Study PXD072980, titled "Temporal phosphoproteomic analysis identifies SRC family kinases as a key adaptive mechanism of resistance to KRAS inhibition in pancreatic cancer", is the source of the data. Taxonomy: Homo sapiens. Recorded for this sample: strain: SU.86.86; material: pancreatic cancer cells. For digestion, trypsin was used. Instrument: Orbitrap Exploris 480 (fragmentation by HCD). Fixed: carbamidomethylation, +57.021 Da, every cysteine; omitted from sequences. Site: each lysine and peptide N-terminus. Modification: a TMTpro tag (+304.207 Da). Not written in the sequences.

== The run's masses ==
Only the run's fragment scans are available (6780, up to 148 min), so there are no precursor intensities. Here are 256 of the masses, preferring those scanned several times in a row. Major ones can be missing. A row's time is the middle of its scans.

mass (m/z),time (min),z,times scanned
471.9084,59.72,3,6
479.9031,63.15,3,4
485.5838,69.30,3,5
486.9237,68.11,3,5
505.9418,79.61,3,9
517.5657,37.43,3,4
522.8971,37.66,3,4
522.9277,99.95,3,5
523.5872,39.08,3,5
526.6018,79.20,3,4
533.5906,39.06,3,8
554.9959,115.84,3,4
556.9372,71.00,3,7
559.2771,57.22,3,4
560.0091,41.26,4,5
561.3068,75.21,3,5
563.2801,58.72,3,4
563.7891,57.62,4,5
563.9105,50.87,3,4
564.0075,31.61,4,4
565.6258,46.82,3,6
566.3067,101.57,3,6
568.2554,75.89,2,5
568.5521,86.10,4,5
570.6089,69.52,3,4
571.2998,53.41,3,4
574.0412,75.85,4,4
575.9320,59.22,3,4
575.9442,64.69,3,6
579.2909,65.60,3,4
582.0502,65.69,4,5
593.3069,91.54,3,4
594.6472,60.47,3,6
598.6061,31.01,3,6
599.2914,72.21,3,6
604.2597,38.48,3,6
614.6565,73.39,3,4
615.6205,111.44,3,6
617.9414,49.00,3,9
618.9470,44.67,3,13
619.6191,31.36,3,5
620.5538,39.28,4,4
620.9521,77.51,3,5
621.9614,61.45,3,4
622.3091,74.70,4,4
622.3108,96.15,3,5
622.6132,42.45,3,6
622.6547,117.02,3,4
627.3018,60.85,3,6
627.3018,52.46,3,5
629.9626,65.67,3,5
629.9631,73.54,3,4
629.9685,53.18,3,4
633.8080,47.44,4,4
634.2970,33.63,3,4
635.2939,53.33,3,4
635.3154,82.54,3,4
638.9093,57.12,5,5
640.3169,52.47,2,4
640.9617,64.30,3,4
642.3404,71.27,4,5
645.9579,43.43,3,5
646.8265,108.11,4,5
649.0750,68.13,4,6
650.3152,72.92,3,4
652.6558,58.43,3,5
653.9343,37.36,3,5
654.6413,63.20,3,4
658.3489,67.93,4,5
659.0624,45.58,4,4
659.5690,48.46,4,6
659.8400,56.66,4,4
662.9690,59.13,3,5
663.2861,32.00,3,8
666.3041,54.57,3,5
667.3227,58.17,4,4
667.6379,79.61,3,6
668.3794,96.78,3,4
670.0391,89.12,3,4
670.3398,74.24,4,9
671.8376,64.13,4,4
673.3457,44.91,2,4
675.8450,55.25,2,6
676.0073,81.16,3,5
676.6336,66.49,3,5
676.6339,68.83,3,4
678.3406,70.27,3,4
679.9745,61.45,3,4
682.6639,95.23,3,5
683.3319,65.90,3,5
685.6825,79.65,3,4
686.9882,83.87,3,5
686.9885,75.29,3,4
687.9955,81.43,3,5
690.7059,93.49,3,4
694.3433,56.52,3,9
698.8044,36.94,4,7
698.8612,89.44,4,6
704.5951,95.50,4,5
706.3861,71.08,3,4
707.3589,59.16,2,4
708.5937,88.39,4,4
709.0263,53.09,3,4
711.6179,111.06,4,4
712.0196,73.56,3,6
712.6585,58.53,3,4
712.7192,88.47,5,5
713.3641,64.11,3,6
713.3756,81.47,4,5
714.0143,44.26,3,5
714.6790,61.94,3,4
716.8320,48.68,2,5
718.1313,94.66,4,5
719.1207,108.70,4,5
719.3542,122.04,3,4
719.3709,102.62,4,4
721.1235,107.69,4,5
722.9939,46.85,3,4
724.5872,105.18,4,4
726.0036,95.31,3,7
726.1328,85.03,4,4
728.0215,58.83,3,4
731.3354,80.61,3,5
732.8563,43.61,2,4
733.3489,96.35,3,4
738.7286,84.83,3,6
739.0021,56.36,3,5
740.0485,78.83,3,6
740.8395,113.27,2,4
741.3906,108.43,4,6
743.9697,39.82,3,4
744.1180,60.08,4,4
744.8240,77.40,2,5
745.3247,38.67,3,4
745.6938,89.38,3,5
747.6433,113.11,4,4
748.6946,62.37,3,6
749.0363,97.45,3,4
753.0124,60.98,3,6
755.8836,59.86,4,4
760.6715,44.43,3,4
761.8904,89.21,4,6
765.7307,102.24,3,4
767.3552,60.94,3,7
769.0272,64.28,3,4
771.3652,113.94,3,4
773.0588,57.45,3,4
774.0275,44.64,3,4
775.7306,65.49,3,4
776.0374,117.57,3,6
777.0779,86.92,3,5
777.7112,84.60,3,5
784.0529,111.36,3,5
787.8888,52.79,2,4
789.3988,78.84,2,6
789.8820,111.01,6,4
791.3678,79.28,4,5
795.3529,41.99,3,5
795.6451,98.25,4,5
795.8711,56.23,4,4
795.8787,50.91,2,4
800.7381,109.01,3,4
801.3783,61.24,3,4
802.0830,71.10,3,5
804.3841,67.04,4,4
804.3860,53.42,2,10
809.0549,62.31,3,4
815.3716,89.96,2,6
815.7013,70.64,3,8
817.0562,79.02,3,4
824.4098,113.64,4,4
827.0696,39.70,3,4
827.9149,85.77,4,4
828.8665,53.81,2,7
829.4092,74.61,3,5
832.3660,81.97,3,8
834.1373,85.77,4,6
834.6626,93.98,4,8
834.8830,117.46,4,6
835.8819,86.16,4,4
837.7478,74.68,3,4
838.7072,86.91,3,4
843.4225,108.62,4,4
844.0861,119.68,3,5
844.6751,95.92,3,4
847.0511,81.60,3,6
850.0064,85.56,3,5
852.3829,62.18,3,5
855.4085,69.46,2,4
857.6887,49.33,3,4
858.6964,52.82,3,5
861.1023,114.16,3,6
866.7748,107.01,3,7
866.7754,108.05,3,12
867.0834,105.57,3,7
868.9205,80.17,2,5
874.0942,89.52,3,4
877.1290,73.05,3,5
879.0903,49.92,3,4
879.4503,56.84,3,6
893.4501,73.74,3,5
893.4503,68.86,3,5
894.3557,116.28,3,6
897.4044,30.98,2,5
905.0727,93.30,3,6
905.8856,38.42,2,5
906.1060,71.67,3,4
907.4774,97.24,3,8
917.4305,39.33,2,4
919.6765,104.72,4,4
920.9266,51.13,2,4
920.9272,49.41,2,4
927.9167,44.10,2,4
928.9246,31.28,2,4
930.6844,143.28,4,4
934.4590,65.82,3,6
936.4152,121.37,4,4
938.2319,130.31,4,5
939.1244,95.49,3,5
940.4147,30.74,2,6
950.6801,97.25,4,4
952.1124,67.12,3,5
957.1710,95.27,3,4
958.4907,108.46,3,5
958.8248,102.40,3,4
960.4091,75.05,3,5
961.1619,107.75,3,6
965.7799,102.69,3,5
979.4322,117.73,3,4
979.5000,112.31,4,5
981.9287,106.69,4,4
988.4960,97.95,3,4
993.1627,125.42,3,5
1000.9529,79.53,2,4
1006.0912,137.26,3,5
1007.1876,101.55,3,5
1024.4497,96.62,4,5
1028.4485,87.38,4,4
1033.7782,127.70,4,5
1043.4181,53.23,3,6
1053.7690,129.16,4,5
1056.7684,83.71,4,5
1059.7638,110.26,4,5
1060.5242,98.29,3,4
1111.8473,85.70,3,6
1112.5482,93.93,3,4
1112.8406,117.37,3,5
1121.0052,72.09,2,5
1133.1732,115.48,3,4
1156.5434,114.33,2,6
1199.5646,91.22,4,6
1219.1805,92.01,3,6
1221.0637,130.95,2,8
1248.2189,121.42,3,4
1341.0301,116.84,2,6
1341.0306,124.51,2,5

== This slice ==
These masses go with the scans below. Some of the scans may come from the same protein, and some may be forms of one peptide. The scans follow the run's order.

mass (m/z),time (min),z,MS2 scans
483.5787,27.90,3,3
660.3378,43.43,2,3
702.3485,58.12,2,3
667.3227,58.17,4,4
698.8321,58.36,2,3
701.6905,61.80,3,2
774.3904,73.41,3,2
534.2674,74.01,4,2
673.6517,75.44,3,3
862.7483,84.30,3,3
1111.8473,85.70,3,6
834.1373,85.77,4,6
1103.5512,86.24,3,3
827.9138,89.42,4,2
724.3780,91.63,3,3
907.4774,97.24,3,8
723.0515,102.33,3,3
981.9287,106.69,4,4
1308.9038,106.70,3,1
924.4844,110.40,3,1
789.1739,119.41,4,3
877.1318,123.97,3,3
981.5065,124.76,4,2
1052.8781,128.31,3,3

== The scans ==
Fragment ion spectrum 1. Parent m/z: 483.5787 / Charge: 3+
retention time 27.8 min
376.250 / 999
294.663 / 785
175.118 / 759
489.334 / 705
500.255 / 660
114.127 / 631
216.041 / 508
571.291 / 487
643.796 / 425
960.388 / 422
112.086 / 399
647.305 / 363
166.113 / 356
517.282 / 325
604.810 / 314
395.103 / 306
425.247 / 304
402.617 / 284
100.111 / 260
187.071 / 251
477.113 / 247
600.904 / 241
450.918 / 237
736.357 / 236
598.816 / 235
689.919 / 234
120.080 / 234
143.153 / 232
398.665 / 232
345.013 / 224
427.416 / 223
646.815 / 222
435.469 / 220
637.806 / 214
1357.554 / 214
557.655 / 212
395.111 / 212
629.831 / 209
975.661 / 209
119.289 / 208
Top candidate: ALY[Phospho]EAGERR (confidence 99%)
What each peak is:
- 175.12: y1
- 166.11: y2++
- 517.28: y4
- 294.66: y5++
- 960.39: y7
- 376.25: b1
- 489.33: b2
- 637.81: b8++
- 500.26: y4-NH3
- 571.29: y5-NH3
- 450.92: p-H3PO4+++
- 187.07: internal-GE
- 112.09: imm. R-NH3
- 216.04: imm. Y(ph)

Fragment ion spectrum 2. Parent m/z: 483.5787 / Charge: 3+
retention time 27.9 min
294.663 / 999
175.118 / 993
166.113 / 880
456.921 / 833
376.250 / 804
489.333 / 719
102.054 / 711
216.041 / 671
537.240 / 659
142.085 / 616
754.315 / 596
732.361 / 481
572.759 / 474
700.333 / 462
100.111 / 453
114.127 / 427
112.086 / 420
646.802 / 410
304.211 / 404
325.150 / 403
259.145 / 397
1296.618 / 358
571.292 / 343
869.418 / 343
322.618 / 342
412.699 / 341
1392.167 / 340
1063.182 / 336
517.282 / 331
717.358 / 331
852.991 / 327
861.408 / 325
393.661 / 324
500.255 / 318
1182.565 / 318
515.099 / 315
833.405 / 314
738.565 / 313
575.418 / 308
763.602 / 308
Same precursor as scan 1 and at about the same time. Shared peaks include that scan's b1, b2, y1, y2++, y4 and y5++.
Top candidate: ALY[Phospho]EAGERR (confidence 99%)
What each peak is:
- 175.12: y1
- 166.11: y2++
- 517.28: y4
- 259.15: y4++
- 294.66: y5++
- 717.36: y6
- 537.24: y8++
- 376.25: b1
- 489.33: b2
- 732.36: b3
- 861.41: b4
- 500.26: y4-NH3
- 571.29: y5-NH3
- 700.33: y6-NH3
- 833.41: a4
- 102.05: imm. E
- 112.09: imm. R-NH3
- 216.04: imm. Y(ph)

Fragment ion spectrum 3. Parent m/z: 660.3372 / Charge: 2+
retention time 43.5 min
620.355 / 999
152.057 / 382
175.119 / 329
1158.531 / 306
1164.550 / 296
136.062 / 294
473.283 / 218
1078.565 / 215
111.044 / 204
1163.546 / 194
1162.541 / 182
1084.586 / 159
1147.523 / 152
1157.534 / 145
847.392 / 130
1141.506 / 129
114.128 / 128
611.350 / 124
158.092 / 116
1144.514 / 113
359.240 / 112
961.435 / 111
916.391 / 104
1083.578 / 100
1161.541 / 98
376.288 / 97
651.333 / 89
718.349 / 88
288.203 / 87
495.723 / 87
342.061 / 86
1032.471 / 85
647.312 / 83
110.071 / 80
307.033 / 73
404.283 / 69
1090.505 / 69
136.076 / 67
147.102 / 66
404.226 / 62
Top candidate: VY[Phospho]AENAIR (confidence 99%)
What each peak is:
- 175.12: y1
- 288.20: y2
- 359.24: y3
- 473.28: y4
- 916.39: y7
- 404.28: b1
- 647.31: b2
- 718.35: b3
- 847.39: b4
- 961.44: b5
- 1032.47: b6
- 158.09: y1-NH3
- 376.29: a1
- 611.35: p-H3PO4++
- 651.33: p-H2O++
- 136.08: imm. Y

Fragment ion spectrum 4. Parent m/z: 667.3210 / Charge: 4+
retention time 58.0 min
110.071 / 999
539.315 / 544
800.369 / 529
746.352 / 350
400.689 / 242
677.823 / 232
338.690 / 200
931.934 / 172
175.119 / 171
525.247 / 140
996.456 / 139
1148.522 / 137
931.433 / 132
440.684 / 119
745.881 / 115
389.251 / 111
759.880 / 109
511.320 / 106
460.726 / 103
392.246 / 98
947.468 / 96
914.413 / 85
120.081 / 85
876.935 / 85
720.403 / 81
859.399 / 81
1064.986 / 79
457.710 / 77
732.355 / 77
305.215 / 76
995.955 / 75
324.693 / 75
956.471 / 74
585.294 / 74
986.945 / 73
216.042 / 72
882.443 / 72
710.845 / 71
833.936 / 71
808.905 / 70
Top candidate: SFHEDEVDRVPHNPY[Phospho]ATLR (confidence 99%)
What each peak is:
- 175.12: y1
- 389.25: y3
- 800.37: y6
- 400.69: y6++
- 914.41: y7
- 457.71: y7++
- 1148.52: y9
- 931.43: y15++
- 995.96: y16++
- 392.25: b1
- 539.32: b2
- 338.69: b3++
- 460.73: b5++
- 525.25: b6++
- 759.88: b10++
- 876.94: b12++
- 986.95: y16-H2O++
- 511.32: a2
- 110.07: imm. H
- 120.08: imm. F
- 216.04: imm. Y(ph)
- 305.22: cleaved tag
- 931.93: y15++ isotope
- 996.46: y16++ isotope

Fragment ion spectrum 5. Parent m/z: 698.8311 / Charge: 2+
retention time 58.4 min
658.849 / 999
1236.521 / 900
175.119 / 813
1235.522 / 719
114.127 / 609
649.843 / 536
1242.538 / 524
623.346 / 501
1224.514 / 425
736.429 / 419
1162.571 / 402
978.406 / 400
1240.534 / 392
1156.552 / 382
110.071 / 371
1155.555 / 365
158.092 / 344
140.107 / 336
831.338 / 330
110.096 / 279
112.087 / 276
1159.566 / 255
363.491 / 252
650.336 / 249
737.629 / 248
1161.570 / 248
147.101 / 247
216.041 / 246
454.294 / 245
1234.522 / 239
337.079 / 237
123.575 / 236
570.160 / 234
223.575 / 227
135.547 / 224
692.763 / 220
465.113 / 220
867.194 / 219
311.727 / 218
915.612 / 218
Top candidate: NFGLY[Phospho]NER (confidence 99%)
What each peak is:
- 175.12: y1
- 831.34: y6
- 978.41: y7
- 623.35: b3
- 736.43: b4
- 158.09: y1-NH3
- 649.84: p-H3PO4++
- 112.09: imm. R-NH3
- 216.04: imm. Y(ph)

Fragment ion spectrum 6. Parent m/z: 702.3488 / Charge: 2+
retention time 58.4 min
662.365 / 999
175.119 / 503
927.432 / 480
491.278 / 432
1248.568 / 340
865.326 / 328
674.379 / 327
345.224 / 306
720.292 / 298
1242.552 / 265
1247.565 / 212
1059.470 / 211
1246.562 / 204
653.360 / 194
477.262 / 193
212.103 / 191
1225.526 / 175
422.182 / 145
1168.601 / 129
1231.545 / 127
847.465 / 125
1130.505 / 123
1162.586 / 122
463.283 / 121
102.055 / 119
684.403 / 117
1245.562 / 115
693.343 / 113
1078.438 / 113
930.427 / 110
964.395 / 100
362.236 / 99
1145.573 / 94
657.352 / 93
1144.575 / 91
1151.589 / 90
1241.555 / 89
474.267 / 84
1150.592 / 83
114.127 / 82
Top candidate: GDY[Phospho]PLEAVR (confidence 99%)
What each peak is:
- 175.12: y1
- 345.22: y3
- 474.27: y4
- 684.40: y6
- 927.43: y7
- 362.24: b1
- 477.26: b2
- 720.29: b3
- 930.43: b5
- 1059.47: b6
- 1130.51: b7
- 653.36: p-H3PO4++
- 693.34: p-H2O++
- 102.06: imm. E

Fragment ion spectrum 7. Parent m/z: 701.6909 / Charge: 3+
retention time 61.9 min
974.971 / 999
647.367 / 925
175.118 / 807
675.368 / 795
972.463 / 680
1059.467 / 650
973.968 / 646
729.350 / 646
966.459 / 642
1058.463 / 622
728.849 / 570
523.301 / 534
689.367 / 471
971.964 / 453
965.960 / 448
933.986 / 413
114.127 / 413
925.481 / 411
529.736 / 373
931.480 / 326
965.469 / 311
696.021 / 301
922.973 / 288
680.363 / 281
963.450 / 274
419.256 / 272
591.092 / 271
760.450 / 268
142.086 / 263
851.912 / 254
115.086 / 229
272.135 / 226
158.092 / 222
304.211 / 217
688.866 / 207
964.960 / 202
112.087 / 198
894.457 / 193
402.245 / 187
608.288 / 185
Top candidate: NLDIERPTY[Phospho]TNLNR (confidence 90%)
What each peak is:
- 175.12: y1
- 402.25: y3
- 1058.46: y8
- 529.74: y8++
- 728.85: y11++
- 419.26: b1
- 647.37: b3
- 760.45: b4
- 523.30: b6++
- 158.09: y1-NH3
- 272.14: y2-NH3
- 112.09: imm. R-NH3
- 729.35: y11++ isotope
- 1059.47: y8 isotope

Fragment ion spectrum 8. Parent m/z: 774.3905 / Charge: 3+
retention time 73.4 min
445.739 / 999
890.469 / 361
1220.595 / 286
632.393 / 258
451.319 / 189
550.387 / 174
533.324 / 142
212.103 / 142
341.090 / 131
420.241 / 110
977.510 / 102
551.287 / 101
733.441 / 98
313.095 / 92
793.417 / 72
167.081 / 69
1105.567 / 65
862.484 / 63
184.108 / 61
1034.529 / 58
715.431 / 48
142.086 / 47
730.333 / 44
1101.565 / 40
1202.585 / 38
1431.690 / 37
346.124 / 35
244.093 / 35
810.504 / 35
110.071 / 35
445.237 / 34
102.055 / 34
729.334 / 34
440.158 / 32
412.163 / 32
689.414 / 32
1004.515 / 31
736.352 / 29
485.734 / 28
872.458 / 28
Top candidate: DLVTEDGADPNPY[Phospho]VK (confidence 99%)
What each peak is:
- 451.32: y1
- 550.39: y2
- 793.42: y3
- 890.47: y4
- 445.74: y4++
- 1004.52: y5
- 1101.57: y6
- 551.29: y6++
- 420.24: b1
- 533.32: b2
- 632.39: b3
- 733.44: b4
- 862.48: b5
- 977.51: b6
- 1034.53: b7
- 1105.57: b8
- 1220.60: b9
- 1431.69: b11
- 872.46: y4-H2O
- 715.43: b4-H2O
- 1202.59: b9-H2O
- 184.11: internal-PN-CO
- 212.10: internal-PN
- 244.09: internal-DGA
- 313.10: internal-PY[Phospho]-CO
- 341.09: internal-PY[Phospho]
- 346.12: internal-TED
- 440.16: internal-PY[Phospho]V
- 102.06: imm. E

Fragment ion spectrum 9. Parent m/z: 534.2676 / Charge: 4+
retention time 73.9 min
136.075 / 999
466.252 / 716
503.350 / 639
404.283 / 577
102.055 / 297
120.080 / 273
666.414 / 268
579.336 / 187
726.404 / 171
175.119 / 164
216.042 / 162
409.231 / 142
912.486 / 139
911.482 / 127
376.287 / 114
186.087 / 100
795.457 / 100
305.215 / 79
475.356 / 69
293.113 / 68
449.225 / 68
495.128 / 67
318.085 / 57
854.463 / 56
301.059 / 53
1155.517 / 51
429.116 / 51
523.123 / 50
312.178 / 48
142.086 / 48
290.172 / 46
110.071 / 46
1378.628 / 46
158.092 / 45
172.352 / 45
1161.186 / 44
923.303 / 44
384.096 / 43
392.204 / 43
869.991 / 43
Top candidate: VVYENAY[Phospho]GQFIGPHR (confidence 99%)
What each peak is:
- 175.12: y1
- 312.18: y2
- 409.23: y3
- 466.25: y4
- 579.34: y5
- 290.17: y5++
- 726.40: y6
- 854.46: y7
- 911.48: y8
- 404.28: b1
- 503.35: b2
- 666.41: b3
- 795.46: b4
- 158.09: y1-NH3
- 392.20: y3-NH3
- 449.23: y4-NH3
- 376.29: a1
- 475.36: a2
- 186.09: internal-NA
- 293.11: internal-YE
- 301.06: internal-Y[Phospho]G
- 429.12: internal-NAY[Phospho]
- 102.06: imm. E
- 110.07: imm. H
- 120.08: imm. F
- 136.08: imm. Y
- 216.04: imm. Y(ph)
- 305.22: cleaved tag
- 912.49: y8 isotope

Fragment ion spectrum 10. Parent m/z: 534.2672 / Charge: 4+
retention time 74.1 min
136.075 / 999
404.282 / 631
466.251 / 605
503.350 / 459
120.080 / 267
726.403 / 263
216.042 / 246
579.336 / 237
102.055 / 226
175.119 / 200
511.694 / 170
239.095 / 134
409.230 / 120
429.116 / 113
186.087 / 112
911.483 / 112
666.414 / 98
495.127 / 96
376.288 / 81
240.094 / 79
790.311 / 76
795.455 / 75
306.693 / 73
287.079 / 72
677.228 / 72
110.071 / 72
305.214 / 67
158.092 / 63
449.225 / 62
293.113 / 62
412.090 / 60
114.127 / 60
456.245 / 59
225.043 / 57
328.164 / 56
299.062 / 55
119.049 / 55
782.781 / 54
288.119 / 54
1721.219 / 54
The same precursor as scan 9 and at about the same time. The peaks in common include scan 9's b3, b4, y1, y3, y4, y5, y6 and y8.
Top candidate: VVYENAY[Phospho]GQFIGPHR (confidence 99%)
What each peak is:
- 175.12: y1
- 409.23: y3
- 466.25: y4
- 579.34: y5
- 726.40: y6
- 911.48: y8
- 456.25: y8++
- 404.28: b1
- 503.35: b2
- 666.41: b3
- 795.46: b4
- 158.09: y1-NH3
- 449.23: y4-NH3
- 376.29: a1
- 186.09: internal-NA
- 293.11: internal-YE
- 429.12: internal-NAY[Phospho]
- 102.06: imm. E
- 110.07: imm. H
- 120.08: imm. F
- 136.08: imm. Y
- 216.04: imm. Y(ph)
- 305.21: cleaved tag

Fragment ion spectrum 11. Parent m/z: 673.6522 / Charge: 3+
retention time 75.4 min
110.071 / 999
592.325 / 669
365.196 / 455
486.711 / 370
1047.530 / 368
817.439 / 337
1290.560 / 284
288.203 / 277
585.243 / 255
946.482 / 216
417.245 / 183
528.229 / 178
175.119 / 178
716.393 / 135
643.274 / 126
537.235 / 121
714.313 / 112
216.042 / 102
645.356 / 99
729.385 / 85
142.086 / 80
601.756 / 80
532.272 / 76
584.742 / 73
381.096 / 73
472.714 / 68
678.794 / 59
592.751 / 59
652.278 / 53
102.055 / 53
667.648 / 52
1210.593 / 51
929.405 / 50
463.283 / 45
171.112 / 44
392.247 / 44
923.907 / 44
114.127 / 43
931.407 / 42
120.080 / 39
Top candidate: SAEHY[Phospho]TETALDEIR (confidence 99%)
What each peak is:
- 175.12: y1
- 288.20: y2
- 417.25: y3
- 532.27: y4
- 645.36: y5
- 716.39: y6
- 817.44: y7
- 946.48: y8
- 1047.53: y9
- 1290.56: y10
- 714.31: y11++
- 392.25: b1
- 463.28: b2
- 592.33: b3
- 729.39: b4
- 365.20: b4++
- 486.71: b5++
- 537.24: b6++
- 601.76: b7++
- 652.28: b8++
- 528.23: b6-H2O++
- 592.75: b7-H2O++
- 643.27: b8-H2O++
- 678.79: b9-H2O++
- 667.65: p-H2O+++
- 381.10: internal-HY[Phospho]
- 102.06: imm. E
- 110.07: imm. H
- 216.04: imm. Y(ph)

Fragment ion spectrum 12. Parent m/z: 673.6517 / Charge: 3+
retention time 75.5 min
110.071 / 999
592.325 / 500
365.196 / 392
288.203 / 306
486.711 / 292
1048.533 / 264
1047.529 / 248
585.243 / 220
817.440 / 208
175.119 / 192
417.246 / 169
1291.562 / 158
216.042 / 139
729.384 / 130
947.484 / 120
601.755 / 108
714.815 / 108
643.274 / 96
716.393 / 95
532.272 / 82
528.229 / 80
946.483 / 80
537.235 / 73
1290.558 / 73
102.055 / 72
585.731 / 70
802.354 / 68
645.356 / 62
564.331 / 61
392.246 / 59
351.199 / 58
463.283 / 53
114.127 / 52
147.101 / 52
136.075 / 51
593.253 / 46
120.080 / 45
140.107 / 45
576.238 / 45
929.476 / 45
Same precursor as scan 11 and at about the same time. The peaks in common include scan 11's y3, y4, y5, y6, y7, y8, y9 and y10.
Top candidate: SAEHY[Phospho]TETALDEIR (confidence 99%)
What each peak is:
- 175.12: y1
- 288.20: y2
- 417.25: y3
- 532.27: y4
- 645.36: y5
- 716.39: y6
- 817.44: y7
- 946.48: y8
- 1047.53: y9
- 1290.56: y10
- 392.25: b1
- 463.28: b2
- 592.33: b3
- 729.38: b4
- 365.20: b4++
- 486.71: b5++
- 537.24: b6++
- 601.76: b7++
- 528.23: b6-H2O++
- 643.27: b8-H2O++
- 564.33: a3
- 102.06: imm. E
- 110.07: imm. H
- 136.08: imm. Y
- 216.04: imm. Y(ph)
- 1048.53: y9 isotope

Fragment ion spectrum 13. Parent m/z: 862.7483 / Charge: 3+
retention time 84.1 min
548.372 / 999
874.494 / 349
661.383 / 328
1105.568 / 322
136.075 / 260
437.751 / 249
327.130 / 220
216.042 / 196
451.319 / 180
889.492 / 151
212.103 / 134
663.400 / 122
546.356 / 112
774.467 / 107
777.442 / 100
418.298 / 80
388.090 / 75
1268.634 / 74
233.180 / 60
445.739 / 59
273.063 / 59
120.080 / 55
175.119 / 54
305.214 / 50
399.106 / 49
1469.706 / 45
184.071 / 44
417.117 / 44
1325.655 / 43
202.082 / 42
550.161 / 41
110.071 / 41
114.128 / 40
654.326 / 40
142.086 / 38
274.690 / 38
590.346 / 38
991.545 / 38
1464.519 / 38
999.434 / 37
Top candidate: LQDLDTDYGSGY[Phospho]PNDPK (confidence 95%)
What each peak is:
- 451.32: y1
- 548.37: y2
- 274.69: y2++
- 663.40: y3
- 777.44: y4
- 874.49: y5
- 437.75: y5++
- 418.30: b1
- 546.36: b2
- 661.38: b3
- 774.47: b4
- 889.49: b5
- 1105.57: b7
- 1268.63: b8
- 1325.66: b9
- 1469.71: b11
- 184.07: internal-GSG-H2O
- 202.08: internal-GSG
- 212.10: internal-PN
- 327.13: internal-PND
- 388.09: internal-SGY[Phospho]
- 136.08: imm. Y
- 216.04: imm. Y(ph)
- 305.21: cleaved tag

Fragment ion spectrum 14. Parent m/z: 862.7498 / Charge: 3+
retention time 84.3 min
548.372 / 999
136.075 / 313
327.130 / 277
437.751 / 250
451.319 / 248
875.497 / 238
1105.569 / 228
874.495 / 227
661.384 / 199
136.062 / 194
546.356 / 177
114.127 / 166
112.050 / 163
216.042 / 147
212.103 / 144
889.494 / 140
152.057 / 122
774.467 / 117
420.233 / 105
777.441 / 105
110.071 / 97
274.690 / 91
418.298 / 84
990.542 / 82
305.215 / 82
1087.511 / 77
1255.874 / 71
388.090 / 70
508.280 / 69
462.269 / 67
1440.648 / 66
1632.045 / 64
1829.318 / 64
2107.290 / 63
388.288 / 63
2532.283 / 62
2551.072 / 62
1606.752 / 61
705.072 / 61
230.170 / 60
The same precursor as scan 13 and at about the same time. A modification may sit on another residue here, which would move the fragments between the two sites. The peaks in common include scan 13's b5, b7, y1, y2, y2++, y4, y5 and y5++.
Top candidate: LQDLDTDY[Phospho]GSGYPNDPK (confidence 50%) / LQDLDTDYGSGY[Phospho]PNDPK (confidence 40%) / LQDLDTDYGS[Phospho]GYPNDPK (confidence 10%)
Same sequence; the site is what is uncertain.
What each peak is for the leading candidate:
- 451.32: y1
- 548.37: y2
- 274.69: y2++
- 777.44: y4
- 874.50: y5
- 437.75: y5++
- 418.30: b1
- 546.36: b2
- 661.38: b3
- 774.47: b4
- 889.49: b5
- 990.54: b6
- 1105.57: b7
- 212.10: internal-PN
- 327.13: internal-PND
- 388.09: internal-Y[Phospho]GS
- 136.08: imm. Y
- 216.04: imm. Y(ph)
- 305.22: cleaved tag
- 875.50: y5 isotope

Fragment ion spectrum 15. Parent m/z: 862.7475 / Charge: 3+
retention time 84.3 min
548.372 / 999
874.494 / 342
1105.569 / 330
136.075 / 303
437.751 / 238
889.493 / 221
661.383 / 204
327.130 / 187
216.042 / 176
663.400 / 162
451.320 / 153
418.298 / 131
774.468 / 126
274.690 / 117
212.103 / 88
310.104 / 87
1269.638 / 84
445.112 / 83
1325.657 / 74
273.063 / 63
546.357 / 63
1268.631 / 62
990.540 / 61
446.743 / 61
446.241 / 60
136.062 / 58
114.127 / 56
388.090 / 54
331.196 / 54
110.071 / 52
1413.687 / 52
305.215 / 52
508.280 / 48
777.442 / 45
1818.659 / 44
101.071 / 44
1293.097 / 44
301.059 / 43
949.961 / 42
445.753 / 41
The same precursor as scan 13 and at about the same time. Recurring here: scan 13's b9, y1, y2, y2++, y3, y4, y5 and y5++.
Top candidate: LQDLDTDYGSGY[Phospho]PNDPK (confidence 80%) / LQDLDTDYGS[Phospho]GYPNDPK (confidence 20%)
Same sequence; the site is what is uncertain.
What each peak is for the leading candidate:
- 451.32: y1
- 548.37: y2
- 274.69: y2++
- 663.40: y3
- 777.44: y4
- 874.49: y5
- 437.75: y5++
- 418.30: b1
- 546.36: b2
- 661.38: b3
- 774.47: b4
- 889.49: b5
- 990.54: b6
- 1105.57: b7
- 1268.63: b8
- 1325.66: b9
- 212.10: internal-PN
- 273.06: internal-GY[Phospho]-CO
- 301.06: internal-GY[Phospho]
- 327.13: internal-PND
- 388.09: internal-SGY[Phospho]
- 445.11: internal-GSGY[Phospho]
- 101.07: imm. Q
- 136.08: imm. Y
- 216.04: imm. Y(ph)
- 305.22: cleaved tag
- 1269.64: b8 isotope

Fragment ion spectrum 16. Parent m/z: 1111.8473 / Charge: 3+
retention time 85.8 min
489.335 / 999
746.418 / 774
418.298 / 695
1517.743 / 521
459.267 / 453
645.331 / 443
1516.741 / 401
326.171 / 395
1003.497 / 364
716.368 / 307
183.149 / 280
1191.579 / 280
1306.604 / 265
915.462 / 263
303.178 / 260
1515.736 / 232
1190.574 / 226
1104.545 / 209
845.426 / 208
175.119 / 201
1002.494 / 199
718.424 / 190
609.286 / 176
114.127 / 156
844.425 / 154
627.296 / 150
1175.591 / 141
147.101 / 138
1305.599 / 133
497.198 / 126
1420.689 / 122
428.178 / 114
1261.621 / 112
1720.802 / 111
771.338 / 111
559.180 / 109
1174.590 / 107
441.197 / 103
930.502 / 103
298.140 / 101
Top candidate: IAPCPSQDSLY[Phospho]SDPLDSTSAQAGEGVQR (confidence 45%) / IAPCPSQDS[Phospho]LYSDPLDSTSAQAGEGVQR (confidence 40%) / IAPCPSQDSLYS[Phospho]DPLDSTSAQAGEGVQR (confidence 10%)
Same sequence; the site is what is uncertain.
What each peak is for the leading candidate:
- 175.12: y1
- 303.18: y2
- 459.27: y4
- 645.33: y6
- 716.37: y7
- 844.43: y8
- 915.46: y9
- 1002.49: y10
- 1190.57: y12
- 1305.60: y13
- 1515.74: y15
- 418.30: b1
- 489.34: b2
- 746.42: b4
- 930.50: b6
- 718.42: a4
- 326.17: internal-DPL
- 428.18: internal-PSQD
- 441.20: internal-DPLD
- 559.18: internal-DSLY[Phospho]
- 1191.58: y12 isotope
- 1516.74: y15 isotope
- 1517.74: y15 2nd isotope

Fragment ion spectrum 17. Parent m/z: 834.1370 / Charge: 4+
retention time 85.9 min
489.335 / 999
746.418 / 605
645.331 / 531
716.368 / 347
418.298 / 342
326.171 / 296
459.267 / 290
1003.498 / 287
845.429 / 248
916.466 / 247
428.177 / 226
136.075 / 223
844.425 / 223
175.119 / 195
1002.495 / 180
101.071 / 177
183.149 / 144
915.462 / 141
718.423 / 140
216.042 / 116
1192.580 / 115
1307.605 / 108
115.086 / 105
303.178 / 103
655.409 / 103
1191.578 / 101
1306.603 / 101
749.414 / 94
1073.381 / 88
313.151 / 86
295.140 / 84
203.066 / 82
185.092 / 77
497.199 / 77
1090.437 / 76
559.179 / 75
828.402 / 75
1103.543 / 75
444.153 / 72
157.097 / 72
Top candidate: IAPCPSQDSLY[Phospho]SDPLDSTSAQAGEGVQR (confidence 50%) / IAPCPS[Phospho]QDSLYSDPLDSTSAQAGEGVQR (confidence 15%) / IAPCPSQDS[Phospho]LYSDPLDSTSAQAGEGVQR (confidence 10%) / IAPCPSQDSLYSDPLDS[Phospho]TSAQAGEGVQR (confidence 10%) / something unlisted (confidence 15%)
Same sequence; the site is what is uncertain.
What each peak is for the leading candidate:
- 175.12: y1
- 303.18: y2
- 459.27: y4
- 645.33: y6
- 716.37: y7
- 844.43: y8
- 915.46: y9
- 1002.50: y10
- 1103.54: y11
- 418.30: b1
- 489.34: b2
- 746.42: b4
- 718.42: a4
- 157.10: internal-GV
- 185.09: internal-PS
- 203.07: internal-DS
- 295.14: internal-PSQ-H2O
- 313.15: internal-PSQ
- 326.17: internal-DPL
- 428.18: internal-PSQD
- 444.15: internal-SLY[Phospho]
- 559.18: internal-DSLY[Phospho]
- 101.07: imm. Q
- 136.08: imm. Y
- 216.04: imm. Y(ph)

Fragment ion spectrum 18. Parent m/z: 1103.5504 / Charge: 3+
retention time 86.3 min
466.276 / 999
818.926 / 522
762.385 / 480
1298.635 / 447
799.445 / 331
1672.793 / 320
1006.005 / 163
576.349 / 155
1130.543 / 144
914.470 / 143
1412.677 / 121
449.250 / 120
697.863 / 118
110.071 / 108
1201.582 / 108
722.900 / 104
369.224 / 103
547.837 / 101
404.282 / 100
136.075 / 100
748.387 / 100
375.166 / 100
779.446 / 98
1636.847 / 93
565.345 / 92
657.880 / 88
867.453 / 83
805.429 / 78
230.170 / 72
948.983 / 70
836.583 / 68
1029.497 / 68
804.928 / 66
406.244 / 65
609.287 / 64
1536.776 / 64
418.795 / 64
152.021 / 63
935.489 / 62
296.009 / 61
Top candidate: VKEEGY[Phospho]ELPYNPATDDYAVPPPR (confidence 99%)
What each peak is:
- 369.22: y3
- 466.28: y4
- 565.35: y5
- 799.45: y7
- 914.47: y8
- 1029.50: y9
- 1130.54: y10
- 1201.58: y11
- 1298.64: y12
- 1412.68: y13
- 1672.79: y15
- 404.28: b1
- 836.58: b2
- 418.80: b2++
- 547.84: b4++
- 576.35: b5++
- 697.86: b6++
- 762.39: b7++
- 1636.85: b8
- 818.93: b8++
- 867.45: b9++
- 948.98: b10++
- 1006.01: b11++
- 449.25: y4-NH3
- 375.17: internal-PYN
- 136.08: imm. Y

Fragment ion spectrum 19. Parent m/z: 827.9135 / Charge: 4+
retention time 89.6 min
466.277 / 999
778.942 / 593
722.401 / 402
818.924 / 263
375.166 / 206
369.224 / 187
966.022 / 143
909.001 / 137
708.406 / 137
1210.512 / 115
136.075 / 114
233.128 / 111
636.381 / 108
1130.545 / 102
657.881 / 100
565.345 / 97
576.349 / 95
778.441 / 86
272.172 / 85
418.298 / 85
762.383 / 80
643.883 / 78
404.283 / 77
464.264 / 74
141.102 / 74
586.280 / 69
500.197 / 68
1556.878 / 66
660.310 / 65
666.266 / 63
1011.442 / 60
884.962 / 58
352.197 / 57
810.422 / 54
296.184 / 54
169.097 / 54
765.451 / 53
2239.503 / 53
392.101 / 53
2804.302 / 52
The same neutral mass as scan 18, in a different charge state, but 3 min later. A modification may sit on another residue here, which would move the fragments between the two sites. Shared peaks include scan 18's b1, b5++, y3, y4 and y5.
Top candidate: VKEEGYELPYNPATDDY[Phospho]AVPPPR (confidence 98%)
What each peak is:
- 272.17: y2
- 369.22: y3
- 466.28: y4
- 565.35: y5
- 636.38: y6
- 1210.51: y10
- 404.28: b1
- 576.35: b5++
- 657.88: b6++
- 722.40: b7++
- 1556.88: b8
- 778.94: b8++
- 909.00: b10++
- 966.02: b11++
- 352.20: y3-NH3
- 141.10: internal-PA-CO
- 169.10: internal-PA
- 375.17: internal-PYN
- 500.20: internal-PATDD
- 136.08: imm. Y

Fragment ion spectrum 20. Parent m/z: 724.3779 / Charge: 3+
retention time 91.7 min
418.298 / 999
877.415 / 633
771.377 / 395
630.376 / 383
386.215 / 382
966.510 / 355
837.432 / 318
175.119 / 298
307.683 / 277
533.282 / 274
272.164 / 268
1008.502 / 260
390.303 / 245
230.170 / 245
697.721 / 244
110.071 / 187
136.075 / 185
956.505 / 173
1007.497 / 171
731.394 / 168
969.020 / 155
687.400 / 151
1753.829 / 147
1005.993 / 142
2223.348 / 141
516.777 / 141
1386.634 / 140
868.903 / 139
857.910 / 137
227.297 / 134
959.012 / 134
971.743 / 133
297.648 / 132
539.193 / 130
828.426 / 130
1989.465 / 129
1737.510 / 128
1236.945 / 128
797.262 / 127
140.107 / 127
Top candidate: LPDGY[Phospho]EFKFPNR (confidence 99%)
What each peak is:
- 175.12: y1
- 386.22: y3
- 533.28: y4
- 771.38: y9++
- 1753.83: y11
- 877.42: y11++
- 418.30: b1
- 630.38: b3
- 687.40: b4
- 868.90: y11-NH3++
- 390.30: a1
- 136.08: imm. Y

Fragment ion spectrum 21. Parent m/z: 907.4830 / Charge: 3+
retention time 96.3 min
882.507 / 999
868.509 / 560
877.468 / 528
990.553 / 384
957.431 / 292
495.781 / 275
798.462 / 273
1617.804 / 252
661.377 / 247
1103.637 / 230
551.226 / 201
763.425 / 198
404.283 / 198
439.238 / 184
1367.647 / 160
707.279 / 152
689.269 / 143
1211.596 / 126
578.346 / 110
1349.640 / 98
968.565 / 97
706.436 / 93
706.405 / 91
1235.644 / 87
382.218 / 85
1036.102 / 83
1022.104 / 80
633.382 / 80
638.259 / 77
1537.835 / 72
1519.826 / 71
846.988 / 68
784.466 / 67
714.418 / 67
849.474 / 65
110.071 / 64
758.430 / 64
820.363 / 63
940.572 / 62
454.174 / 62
Top candidate: VSSQGNLIPARPAPAPPLY[Phospho]SSLT (confidence 85%) / VSSQGNLIPARPAPAPPLYS[Phospho]SLT (confidence 5%) / VSSQGNLIPARPAPAPPLYSS[Phospho]LT (confidence 5%)
Same sequence; the site is what is uncertain.
What each peak is for the leading candidate:
- 957.43: y8
- 1617.80: y15
- 404.28: b1
- 578.35: b3
- 706.41: b4
- 763.43: b5
- 877.47: b6
- 990.55: b7
- 1103.64: b8
- 714.42: b11++
- 798.46: b13++
- 846.99: b14++
- 882.51: b15++
- 1036.10: b18++
- 1235.64: b21-H2O++
- 849.47: a6
- 454.17: internal-PLY[Phospho]
- 551.23: internal-PPLY[Phospho]
- 638.26: internal-PPLY[Phospho]S

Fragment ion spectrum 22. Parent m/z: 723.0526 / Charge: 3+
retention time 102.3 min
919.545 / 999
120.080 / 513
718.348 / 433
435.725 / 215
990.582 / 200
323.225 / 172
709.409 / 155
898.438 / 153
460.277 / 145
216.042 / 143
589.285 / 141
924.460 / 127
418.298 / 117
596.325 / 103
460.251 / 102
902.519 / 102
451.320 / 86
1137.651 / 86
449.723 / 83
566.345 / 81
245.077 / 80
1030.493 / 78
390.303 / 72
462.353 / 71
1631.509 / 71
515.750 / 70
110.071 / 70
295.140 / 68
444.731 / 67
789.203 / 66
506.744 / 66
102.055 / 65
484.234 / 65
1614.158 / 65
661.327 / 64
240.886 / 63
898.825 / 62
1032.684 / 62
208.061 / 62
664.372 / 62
Top candidate: LY[Phospho]GPTNFAPIINHVAR (confidence 99%)
What each peak is:
- 596.33: y5
- 709.41: y6
- 919.55: y8
- 460.28: y8++
- 990.58: y9
- 1137.65: y10
- 418.30: b1
- 661.33: b2
- 718.35: b3
- 1030.49: b6
- 902.52: y8-NH3
- 898.44: b5-H2O
- 390.30: a1
- 110.07: imm. H
- 120.08: imm. F
- 216.04: imm. Y(ph)

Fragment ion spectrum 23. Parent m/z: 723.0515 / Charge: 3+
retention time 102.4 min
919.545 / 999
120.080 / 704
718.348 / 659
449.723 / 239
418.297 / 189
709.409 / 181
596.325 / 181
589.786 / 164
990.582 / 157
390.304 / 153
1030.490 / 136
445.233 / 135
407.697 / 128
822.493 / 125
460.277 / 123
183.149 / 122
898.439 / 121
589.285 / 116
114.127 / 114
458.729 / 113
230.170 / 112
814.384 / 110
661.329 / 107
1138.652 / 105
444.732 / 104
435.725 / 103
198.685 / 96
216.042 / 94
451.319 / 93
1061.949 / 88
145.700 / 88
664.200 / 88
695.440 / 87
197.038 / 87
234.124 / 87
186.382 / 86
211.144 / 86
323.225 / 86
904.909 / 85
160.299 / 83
Same precursor as scan 22 and at about the same time. The peaks in common include scan 22's b2, b3, b6, y5, y6, y8, y8++ and y9.
Top candidate: LY[Phospho]GPTNFAPIINHVAR (confidence 99%)
What each peak is:
- 596.33: y5
- 709.41: y6
- 822.49: y7
- 919.55: y8
- 460.28: y8++
- 990.58: y9
- 418.30: b1
- 661.33: b2
- 718.35: b3
- 1030.49: b6
- 898.44: b5-H2O
- 390.30: a1
- 183.15: internal-PI-CO
- 211.14: internal-PI
- 120.08: imm. F
- 216.04: imm. Y(ph)

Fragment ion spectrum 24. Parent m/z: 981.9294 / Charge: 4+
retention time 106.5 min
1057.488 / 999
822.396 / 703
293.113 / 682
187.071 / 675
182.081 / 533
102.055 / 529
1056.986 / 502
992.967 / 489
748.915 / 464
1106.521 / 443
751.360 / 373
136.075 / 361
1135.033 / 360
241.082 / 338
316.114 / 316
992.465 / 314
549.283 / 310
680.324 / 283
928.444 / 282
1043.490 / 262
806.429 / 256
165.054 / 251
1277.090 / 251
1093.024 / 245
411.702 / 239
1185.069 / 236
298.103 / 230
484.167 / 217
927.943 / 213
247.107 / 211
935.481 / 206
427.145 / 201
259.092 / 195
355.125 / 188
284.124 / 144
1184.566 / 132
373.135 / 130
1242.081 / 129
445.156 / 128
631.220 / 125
Top candidate: EDMAALEKDY[Phospho]EEVGVDSVEGEGEEEGEEY (confidence 99%)
What each peak is:
- 182.08: y1
- 549.28: b2
- 680.32: b3
- 751.36: b4
- 822.40: b5
- 935.48: b6
- 748.92: b8++
- 806.43: b9++
- 927.94: b10++
- 992.47: b11++
- 1056.99: b12++
- 1106.52: b13++
- 1135.03: b14++
- 1184.57: b15++
- 1242.08: b16++
- 293.11: y2-H2O
- 1277.09: b17-NH3++
- 187.07: internal-EG
- 241.08: internal-EE-H2O
- 259.09: internal-EE
- 298.10: internal-EGE-H2O
- 316.11: internal-EGE
- 373.14: internal-EGEG
- 445.16: internal-EGEE
- 102.06: imm. E
- 136.08: imm. Y
- 928.44: b10++ isotope
- 992.97: b11++ isotope
- 1057.49: b12++ isotope
- 1185.07: b15++ isotope

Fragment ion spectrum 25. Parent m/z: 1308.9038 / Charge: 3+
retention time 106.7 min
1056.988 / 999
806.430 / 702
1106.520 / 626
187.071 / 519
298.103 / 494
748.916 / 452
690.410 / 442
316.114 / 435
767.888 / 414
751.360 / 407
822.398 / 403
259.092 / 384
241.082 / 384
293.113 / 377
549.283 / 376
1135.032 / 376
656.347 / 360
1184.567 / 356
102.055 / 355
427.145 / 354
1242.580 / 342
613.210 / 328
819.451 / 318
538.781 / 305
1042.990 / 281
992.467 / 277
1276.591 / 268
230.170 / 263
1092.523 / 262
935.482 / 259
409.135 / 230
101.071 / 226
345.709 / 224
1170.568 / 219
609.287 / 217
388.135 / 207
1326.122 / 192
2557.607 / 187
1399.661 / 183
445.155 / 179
Same neutral mass as scan 24, at another charge and at about the same time. Shared peaks include that scan's b6, b8++, b9++, b11++, b12++, b13++, b14++ and b15++.
Top candidate: EDMAALEKDY[Phospho]EEVGVDSVEGEGEEEGEEY (confidence 90%)
What each peak is:
- 549.28: b2
- 751.36: b4
- 822.40: b5
- 935.48: b6
- 748.92: b8++
- 806.43: b9++
- 992.47: b11++
- 1056.99: b12++
- 1106.52: b13++
- 1135.03: b14++
- 1184.57: b15++
- 1399.66: b19++
- 293.11: y2-H2O
- 1276.59: b17-H2O++
- 1326.12: b18-H2O++
- 187.07: internal-EG
- 241.08: internal-EE-H2O
- 259.09: internal-EE
- 298.10: internal-EGE-H2O
- 316.11: internal-EGE
- 388.14: internal-EEE
- 445.16: internal-EGEE
- 102.06: imm. E

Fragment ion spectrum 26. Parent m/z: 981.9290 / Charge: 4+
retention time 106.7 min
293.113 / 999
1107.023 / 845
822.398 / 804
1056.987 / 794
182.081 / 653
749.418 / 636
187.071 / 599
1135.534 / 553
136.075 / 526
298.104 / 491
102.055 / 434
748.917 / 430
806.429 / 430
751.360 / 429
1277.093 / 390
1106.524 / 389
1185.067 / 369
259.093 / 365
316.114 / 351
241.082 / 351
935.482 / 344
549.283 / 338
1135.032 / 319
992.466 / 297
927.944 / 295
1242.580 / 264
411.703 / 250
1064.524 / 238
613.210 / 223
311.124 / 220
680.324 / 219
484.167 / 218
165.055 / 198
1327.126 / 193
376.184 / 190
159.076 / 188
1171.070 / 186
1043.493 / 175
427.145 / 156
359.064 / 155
The same precursor as scan 24 and at about the same time. The peaks in common include that scan's b8++, b9++, b10++, b11++, b12++, b13++, b14++ and y1.
Top candidate: EDMAALEKDY[Phospho]EEVGVDSVEGEGEEEGEEY (confidence 99%)
What each peak is:
- 182.08: y1
- 311.12: y2
- 549.28: b2
- 680.32: b3
- 751.36: b4
- 822.40: b5
- 935.48: b6
- 1064.52: b7
- 748.92: b8++
- 806.43: b9++
- 927.94: b10++
- 992.47: b11++
- 1056.99: b12++
- 1106.52: b13++
- 1135.03: b14++
- 293.11: y2-H2O
- 1277.09: b17-NH3++
- 159.08: internal-EG-CO
- 187.07: internal-EG
- 241.08: internal-EE-H2O
- 259.09: internal-EE
- 298.10: internal-EGE-H2O
- 316.11: internal-EGE
- 359.06: internal-DY[Phospho]
- 102.06: imm. E
- 136.08: imm. Y
- 749.42: b8++ isotope
- 1107.02: b13++ isotope
- 1135.53: b14++ isotope

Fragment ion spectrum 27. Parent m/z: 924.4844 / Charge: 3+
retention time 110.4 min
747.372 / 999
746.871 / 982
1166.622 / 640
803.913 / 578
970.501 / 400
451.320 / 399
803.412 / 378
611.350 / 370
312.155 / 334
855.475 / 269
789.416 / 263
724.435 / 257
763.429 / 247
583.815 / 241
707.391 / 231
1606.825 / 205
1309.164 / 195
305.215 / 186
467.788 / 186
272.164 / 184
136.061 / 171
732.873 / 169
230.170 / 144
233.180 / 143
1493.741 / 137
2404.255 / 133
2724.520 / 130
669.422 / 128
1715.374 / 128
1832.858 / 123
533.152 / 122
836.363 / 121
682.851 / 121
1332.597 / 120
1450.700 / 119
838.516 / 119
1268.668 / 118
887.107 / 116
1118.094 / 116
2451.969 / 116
Top candidate: YKY[Phospho]GYEIPVDMLCK (confidence 55%) / YKYGY[Phospho]EIPVDMLCK (confidence 40%)
Same sequence; the site is what is uncertain.
What each peak is for the leading candidate:
- 451.32: y1
- 611.35: y2
- 724.44: y3
- 855.48: y4
- 970.50: y5
- 1166.62: y7
- 583.82: y7++
- 746.87: b6++
- 803.41: b7++
- 312.16: internal-PVD
- 305.22: cleaved tag
- 747.37: b6++ isotope
- 803.91: b7++ isotope

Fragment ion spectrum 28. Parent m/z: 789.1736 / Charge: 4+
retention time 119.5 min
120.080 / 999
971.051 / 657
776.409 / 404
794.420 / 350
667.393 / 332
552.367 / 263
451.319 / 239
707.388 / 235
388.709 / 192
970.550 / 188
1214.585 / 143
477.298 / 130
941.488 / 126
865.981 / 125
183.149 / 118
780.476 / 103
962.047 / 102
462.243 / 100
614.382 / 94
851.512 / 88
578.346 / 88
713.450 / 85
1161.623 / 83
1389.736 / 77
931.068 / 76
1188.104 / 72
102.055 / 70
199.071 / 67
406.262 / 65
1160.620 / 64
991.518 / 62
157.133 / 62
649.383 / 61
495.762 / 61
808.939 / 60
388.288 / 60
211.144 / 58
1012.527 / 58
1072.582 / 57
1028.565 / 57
Top candidate: TATESFASDPILY[Phospho]RPVAVALDTK (confidence 99%)
What each peak is:
- 451.32: y1
- 552.37: y2
- 667.39: y3
- 780.48: y4
- 851.51: y5
- 808.94: y11++
- 970.55: y14++
- 406.26: b1
- 477.30: b2
- 578.35: b3
- 707.39: b4
- 794.42: b5
- 941.49: b6
- 1012.53: b7
- 1214.59: b9
- 649.38: y3-H2O
- 776.41: b5-H2O
- 183.15: internal-PI-CO
- 211.14: internal-PI
- 102.06: imm. E
- 120.08: imm. F

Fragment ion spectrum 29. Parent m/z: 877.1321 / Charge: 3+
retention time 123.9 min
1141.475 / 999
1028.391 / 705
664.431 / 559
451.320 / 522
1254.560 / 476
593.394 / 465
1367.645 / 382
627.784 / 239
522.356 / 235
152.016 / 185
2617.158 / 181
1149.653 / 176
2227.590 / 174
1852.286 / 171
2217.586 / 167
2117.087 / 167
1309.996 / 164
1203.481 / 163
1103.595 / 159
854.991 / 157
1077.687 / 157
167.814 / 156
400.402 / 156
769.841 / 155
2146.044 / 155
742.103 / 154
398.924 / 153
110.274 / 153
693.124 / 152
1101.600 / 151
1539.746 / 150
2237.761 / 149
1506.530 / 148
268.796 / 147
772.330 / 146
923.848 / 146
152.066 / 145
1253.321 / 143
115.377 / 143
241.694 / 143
Top candidate: SY[Phospho]DYDLIIIGGGSGGLAAAK (confidence 50%) / SYDY[Phospho]DLIIIGGGSGGLAAAK (confidence 40%)
Same sequence; the site is what is uncertain.
What each peak is for the leading candidate:
- 451.32: y1
- 522.36: y2
- 593.39: y3
- 664.43: y4
- 1149.65: y11
- 1028.39: b5
- 1141.48: b6
- 1254.56: b7
- 1367.65: b8

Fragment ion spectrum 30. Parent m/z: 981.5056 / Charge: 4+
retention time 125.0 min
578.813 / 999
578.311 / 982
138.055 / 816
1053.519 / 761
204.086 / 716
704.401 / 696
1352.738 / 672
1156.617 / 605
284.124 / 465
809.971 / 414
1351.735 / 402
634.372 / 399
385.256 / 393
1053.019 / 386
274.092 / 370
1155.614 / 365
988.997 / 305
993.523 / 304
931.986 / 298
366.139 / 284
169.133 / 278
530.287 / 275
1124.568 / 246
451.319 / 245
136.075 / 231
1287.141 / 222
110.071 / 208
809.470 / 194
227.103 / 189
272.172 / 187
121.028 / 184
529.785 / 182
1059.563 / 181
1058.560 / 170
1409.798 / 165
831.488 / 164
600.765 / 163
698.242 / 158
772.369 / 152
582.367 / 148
Top candidate: LTDPKEDPIY[Phospho]DEPEGLAPVPPQGLYDLPR (confidence 90%)
What each peak is:
- 272.17: y2
- 385.26: y3
- 1058.56: y9
- 529.79: y9++
- 1155.61: y10
- 578.31: y10++
- 1351.74: y12
- 634.37: b3
- 582.37: b5++
- 704.40: b7++
- 809.47: b9++
- 1053.02: b12++
- 284.12: internal-PEG
- 698.24: internal-PIY[Phospho]DE
- 136.08: imm. Y
- 578.81: y10++ isotope
- 1053.52: b12++ isotope
- 1059.56: y9 isotope

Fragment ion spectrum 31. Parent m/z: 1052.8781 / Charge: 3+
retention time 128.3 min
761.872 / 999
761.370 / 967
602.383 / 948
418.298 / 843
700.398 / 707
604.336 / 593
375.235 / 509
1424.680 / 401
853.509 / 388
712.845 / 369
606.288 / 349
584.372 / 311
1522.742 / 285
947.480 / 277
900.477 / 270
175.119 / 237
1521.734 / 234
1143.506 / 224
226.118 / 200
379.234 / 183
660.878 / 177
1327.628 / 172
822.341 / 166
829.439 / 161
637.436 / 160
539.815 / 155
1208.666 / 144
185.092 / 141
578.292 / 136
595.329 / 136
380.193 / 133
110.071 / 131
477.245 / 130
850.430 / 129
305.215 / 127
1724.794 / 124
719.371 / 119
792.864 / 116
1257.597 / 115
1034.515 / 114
Top candidate: LPSPPGPQELLDSPPALY[Phospho]AEPLDSLR (confidence 90%)
What each peak is:
- 175.12: y1
- 375.24: y3
- 700.40: y6
- 829.44: y7
- 900.48: y8
- 1143.51: y9
- 1327.63: y11
- 1424.68: y12
- 712.85: y12++
- 1521.73: y13
- 761.37: y13++
- 418.30: b1
- 602.38: b3
- 853.51: b6
- 584.37: b3-H2O
- 185.09: internal-PS
- 226.12: internal-PQ
- 379.23: internal-PPAL
- 380.19: internal-PGPQ
- 477.25: internal-PPGPQ
- 606.29: internal-PPGPQE
- 305.22: cleaved tag
- 761.87: y13++ isotope
- 1522.74: y13 isotope

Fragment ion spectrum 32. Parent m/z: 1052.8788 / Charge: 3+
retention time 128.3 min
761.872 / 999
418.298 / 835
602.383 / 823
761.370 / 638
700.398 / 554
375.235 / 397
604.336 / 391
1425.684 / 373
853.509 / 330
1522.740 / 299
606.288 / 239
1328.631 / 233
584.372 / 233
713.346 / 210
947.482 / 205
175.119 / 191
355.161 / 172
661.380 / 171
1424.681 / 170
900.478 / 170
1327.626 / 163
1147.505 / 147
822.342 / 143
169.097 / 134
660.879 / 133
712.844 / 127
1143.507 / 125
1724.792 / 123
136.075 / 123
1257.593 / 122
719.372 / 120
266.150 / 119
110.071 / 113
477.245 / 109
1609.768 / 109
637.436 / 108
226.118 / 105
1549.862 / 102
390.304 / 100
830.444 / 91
The same precursor as scan 31 and at about the same time. The peaks in common include scan 31's y3, y6, y8, y9, y11, y12, y12++ and y13++.
Top candidate: LPSPPGPQELLDSPPALY[Phospho]AEPLDSLR (confidence 90%)
What each peak is:
- 175.12: y1
- 375.24: y3
- 700.40: y6
- 900.48: y8
- 1143.51: y9
- 1327.63: y11
- 1424.68: y12
- 712.84: y12++
- 761.37: y13++
- 418.30: b1
- 602.38: b3
- 853.51: b6
- 584.37: b3-H2O
- 390.30: a1
- 169.10: internal-PA
- 226.12: internal-PQ
- 266.15: internal-PPA
- 355.16: internal-PQE
- 477.25: internal-PPGPQ
- 606.29: internal-PPGPQE
- 136.08: imm. Y
- 713.35: y12++ isotope
- 761.87: y13++ isotope
- 1328.63: y11 isotope

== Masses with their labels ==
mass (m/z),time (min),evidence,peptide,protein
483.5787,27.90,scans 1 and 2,ALY[Phospho]EAGERR,ANXA1
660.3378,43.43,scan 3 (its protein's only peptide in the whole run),VY[Phospho]AENAIR,CHMP1A (rests on one peptide)
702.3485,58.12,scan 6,GDY[Phospho]PLEAVR,PKM
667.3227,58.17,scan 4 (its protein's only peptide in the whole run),SFHEDEVDRVPHNPY[Phospho]ATLR,FRMD4B (rests on one peptide)
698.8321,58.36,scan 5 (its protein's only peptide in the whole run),NFGLY[Phospho]NER,GOT1 (rests on one peptide)
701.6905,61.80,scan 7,NLDIERPTY[Phospho]TNLNR,TUBA1B (or a close relative)
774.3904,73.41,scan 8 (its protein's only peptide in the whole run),DLVTEDGADPNPY[Phospho]VK,PIK3C2A (rests on one peptide)
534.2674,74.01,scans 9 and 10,VVYENAY[Phospho]GQFIGPHR,TXNRD1
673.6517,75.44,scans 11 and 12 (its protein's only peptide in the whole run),SAEHY[Phospho]TETALDEIR,SRPK1 (rests on one peptide)
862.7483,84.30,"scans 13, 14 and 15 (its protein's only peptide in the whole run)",LQDLDTDYGSGY[Phospho]PNDPK,RNASEH2A (rests on one peptide)
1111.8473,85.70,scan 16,IAPCPSQDSLY[Phospho]SDPLDSTSAQAGEGVQR (site uncertain),DOK1
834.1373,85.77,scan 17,IAPCPSQDSLY[Phospho]SDPLDSTSAQAGEGVQR (only a guess),"DOK1, if the peptide is right"
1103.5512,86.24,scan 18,VKEEGY[Phospho]ELPYNPATDDYAVPPPR,DOK1
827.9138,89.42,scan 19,VKEEGYELPYNPATDDY[Phospho]AVPPPR,DOK1
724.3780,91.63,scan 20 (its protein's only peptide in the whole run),LPDGY[Phospho]EFKFPNR,LGALS1 (rests on one peptide)
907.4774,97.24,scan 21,VSSQGNLIPARPAPAPPLY[Phospho]SSLT (site uncertain),ADAM9
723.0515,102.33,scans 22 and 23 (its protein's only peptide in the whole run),LY[Phospho]GPTNFAPIINHVAR,CPNE1 (rests on one peptide)
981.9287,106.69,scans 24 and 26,EDMAALEKDY[Phospho]EEVGVDSVEGEGEEEGEEY,TUBA1B (or a close relative)
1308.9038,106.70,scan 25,EDMAALEKDY[Phospho]EEVGVDSVEGEGEEEGEEY,TUBA1B (or a close relative)
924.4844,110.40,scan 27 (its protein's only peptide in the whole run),YKY[Phospho]GYEIPVDMLCK (site uncertain),PSMA6 (rests on one peptide)
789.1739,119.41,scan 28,TATESFASDPILY[Phospho]RPVAVALDTK,PKM
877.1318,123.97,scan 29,SY[Phospho]DYDLIIIGGGSGGLAAAK (site uncertain),TXNRD1
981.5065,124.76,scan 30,LTDPKEDPIY[Phospho]DEPEGLAPVPPQGLYDLPR,DOK1
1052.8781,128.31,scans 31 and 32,LPSPPGPQELLDSPPALY[Phospho]AEPLDSLR,DOK1

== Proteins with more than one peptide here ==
- Scans 6 and 28: 2 peptides of Pyruvate kinase PKM (PKM, P14618). These scans cover residues 93-115 and 368-376 of its 531 residues.
- Scans 7, 24, 25 and 26: 2 peptides of Tubulin alpha-1B chain (TUBA1B, P68363). These scans cover residues 216-229 and 423-451 of its 451 residues. Each could also come from a close relative.
- Scans 9, 10 and 29: 2 peptides of Thioredoxin reductase 1, cytoplasmic (TXNRD1, Q16881). These scans cover residues 160-179 and 275-289 of its 649 residues.
- Scans 16, 18, 19, 30, 31 and 32: 4 peptides of Docking protein 1 (DOK1, Q99704). These scans cover residues 279-332, 353-381 and 393-415 of its 481 residues. Scan 17 may belong here too.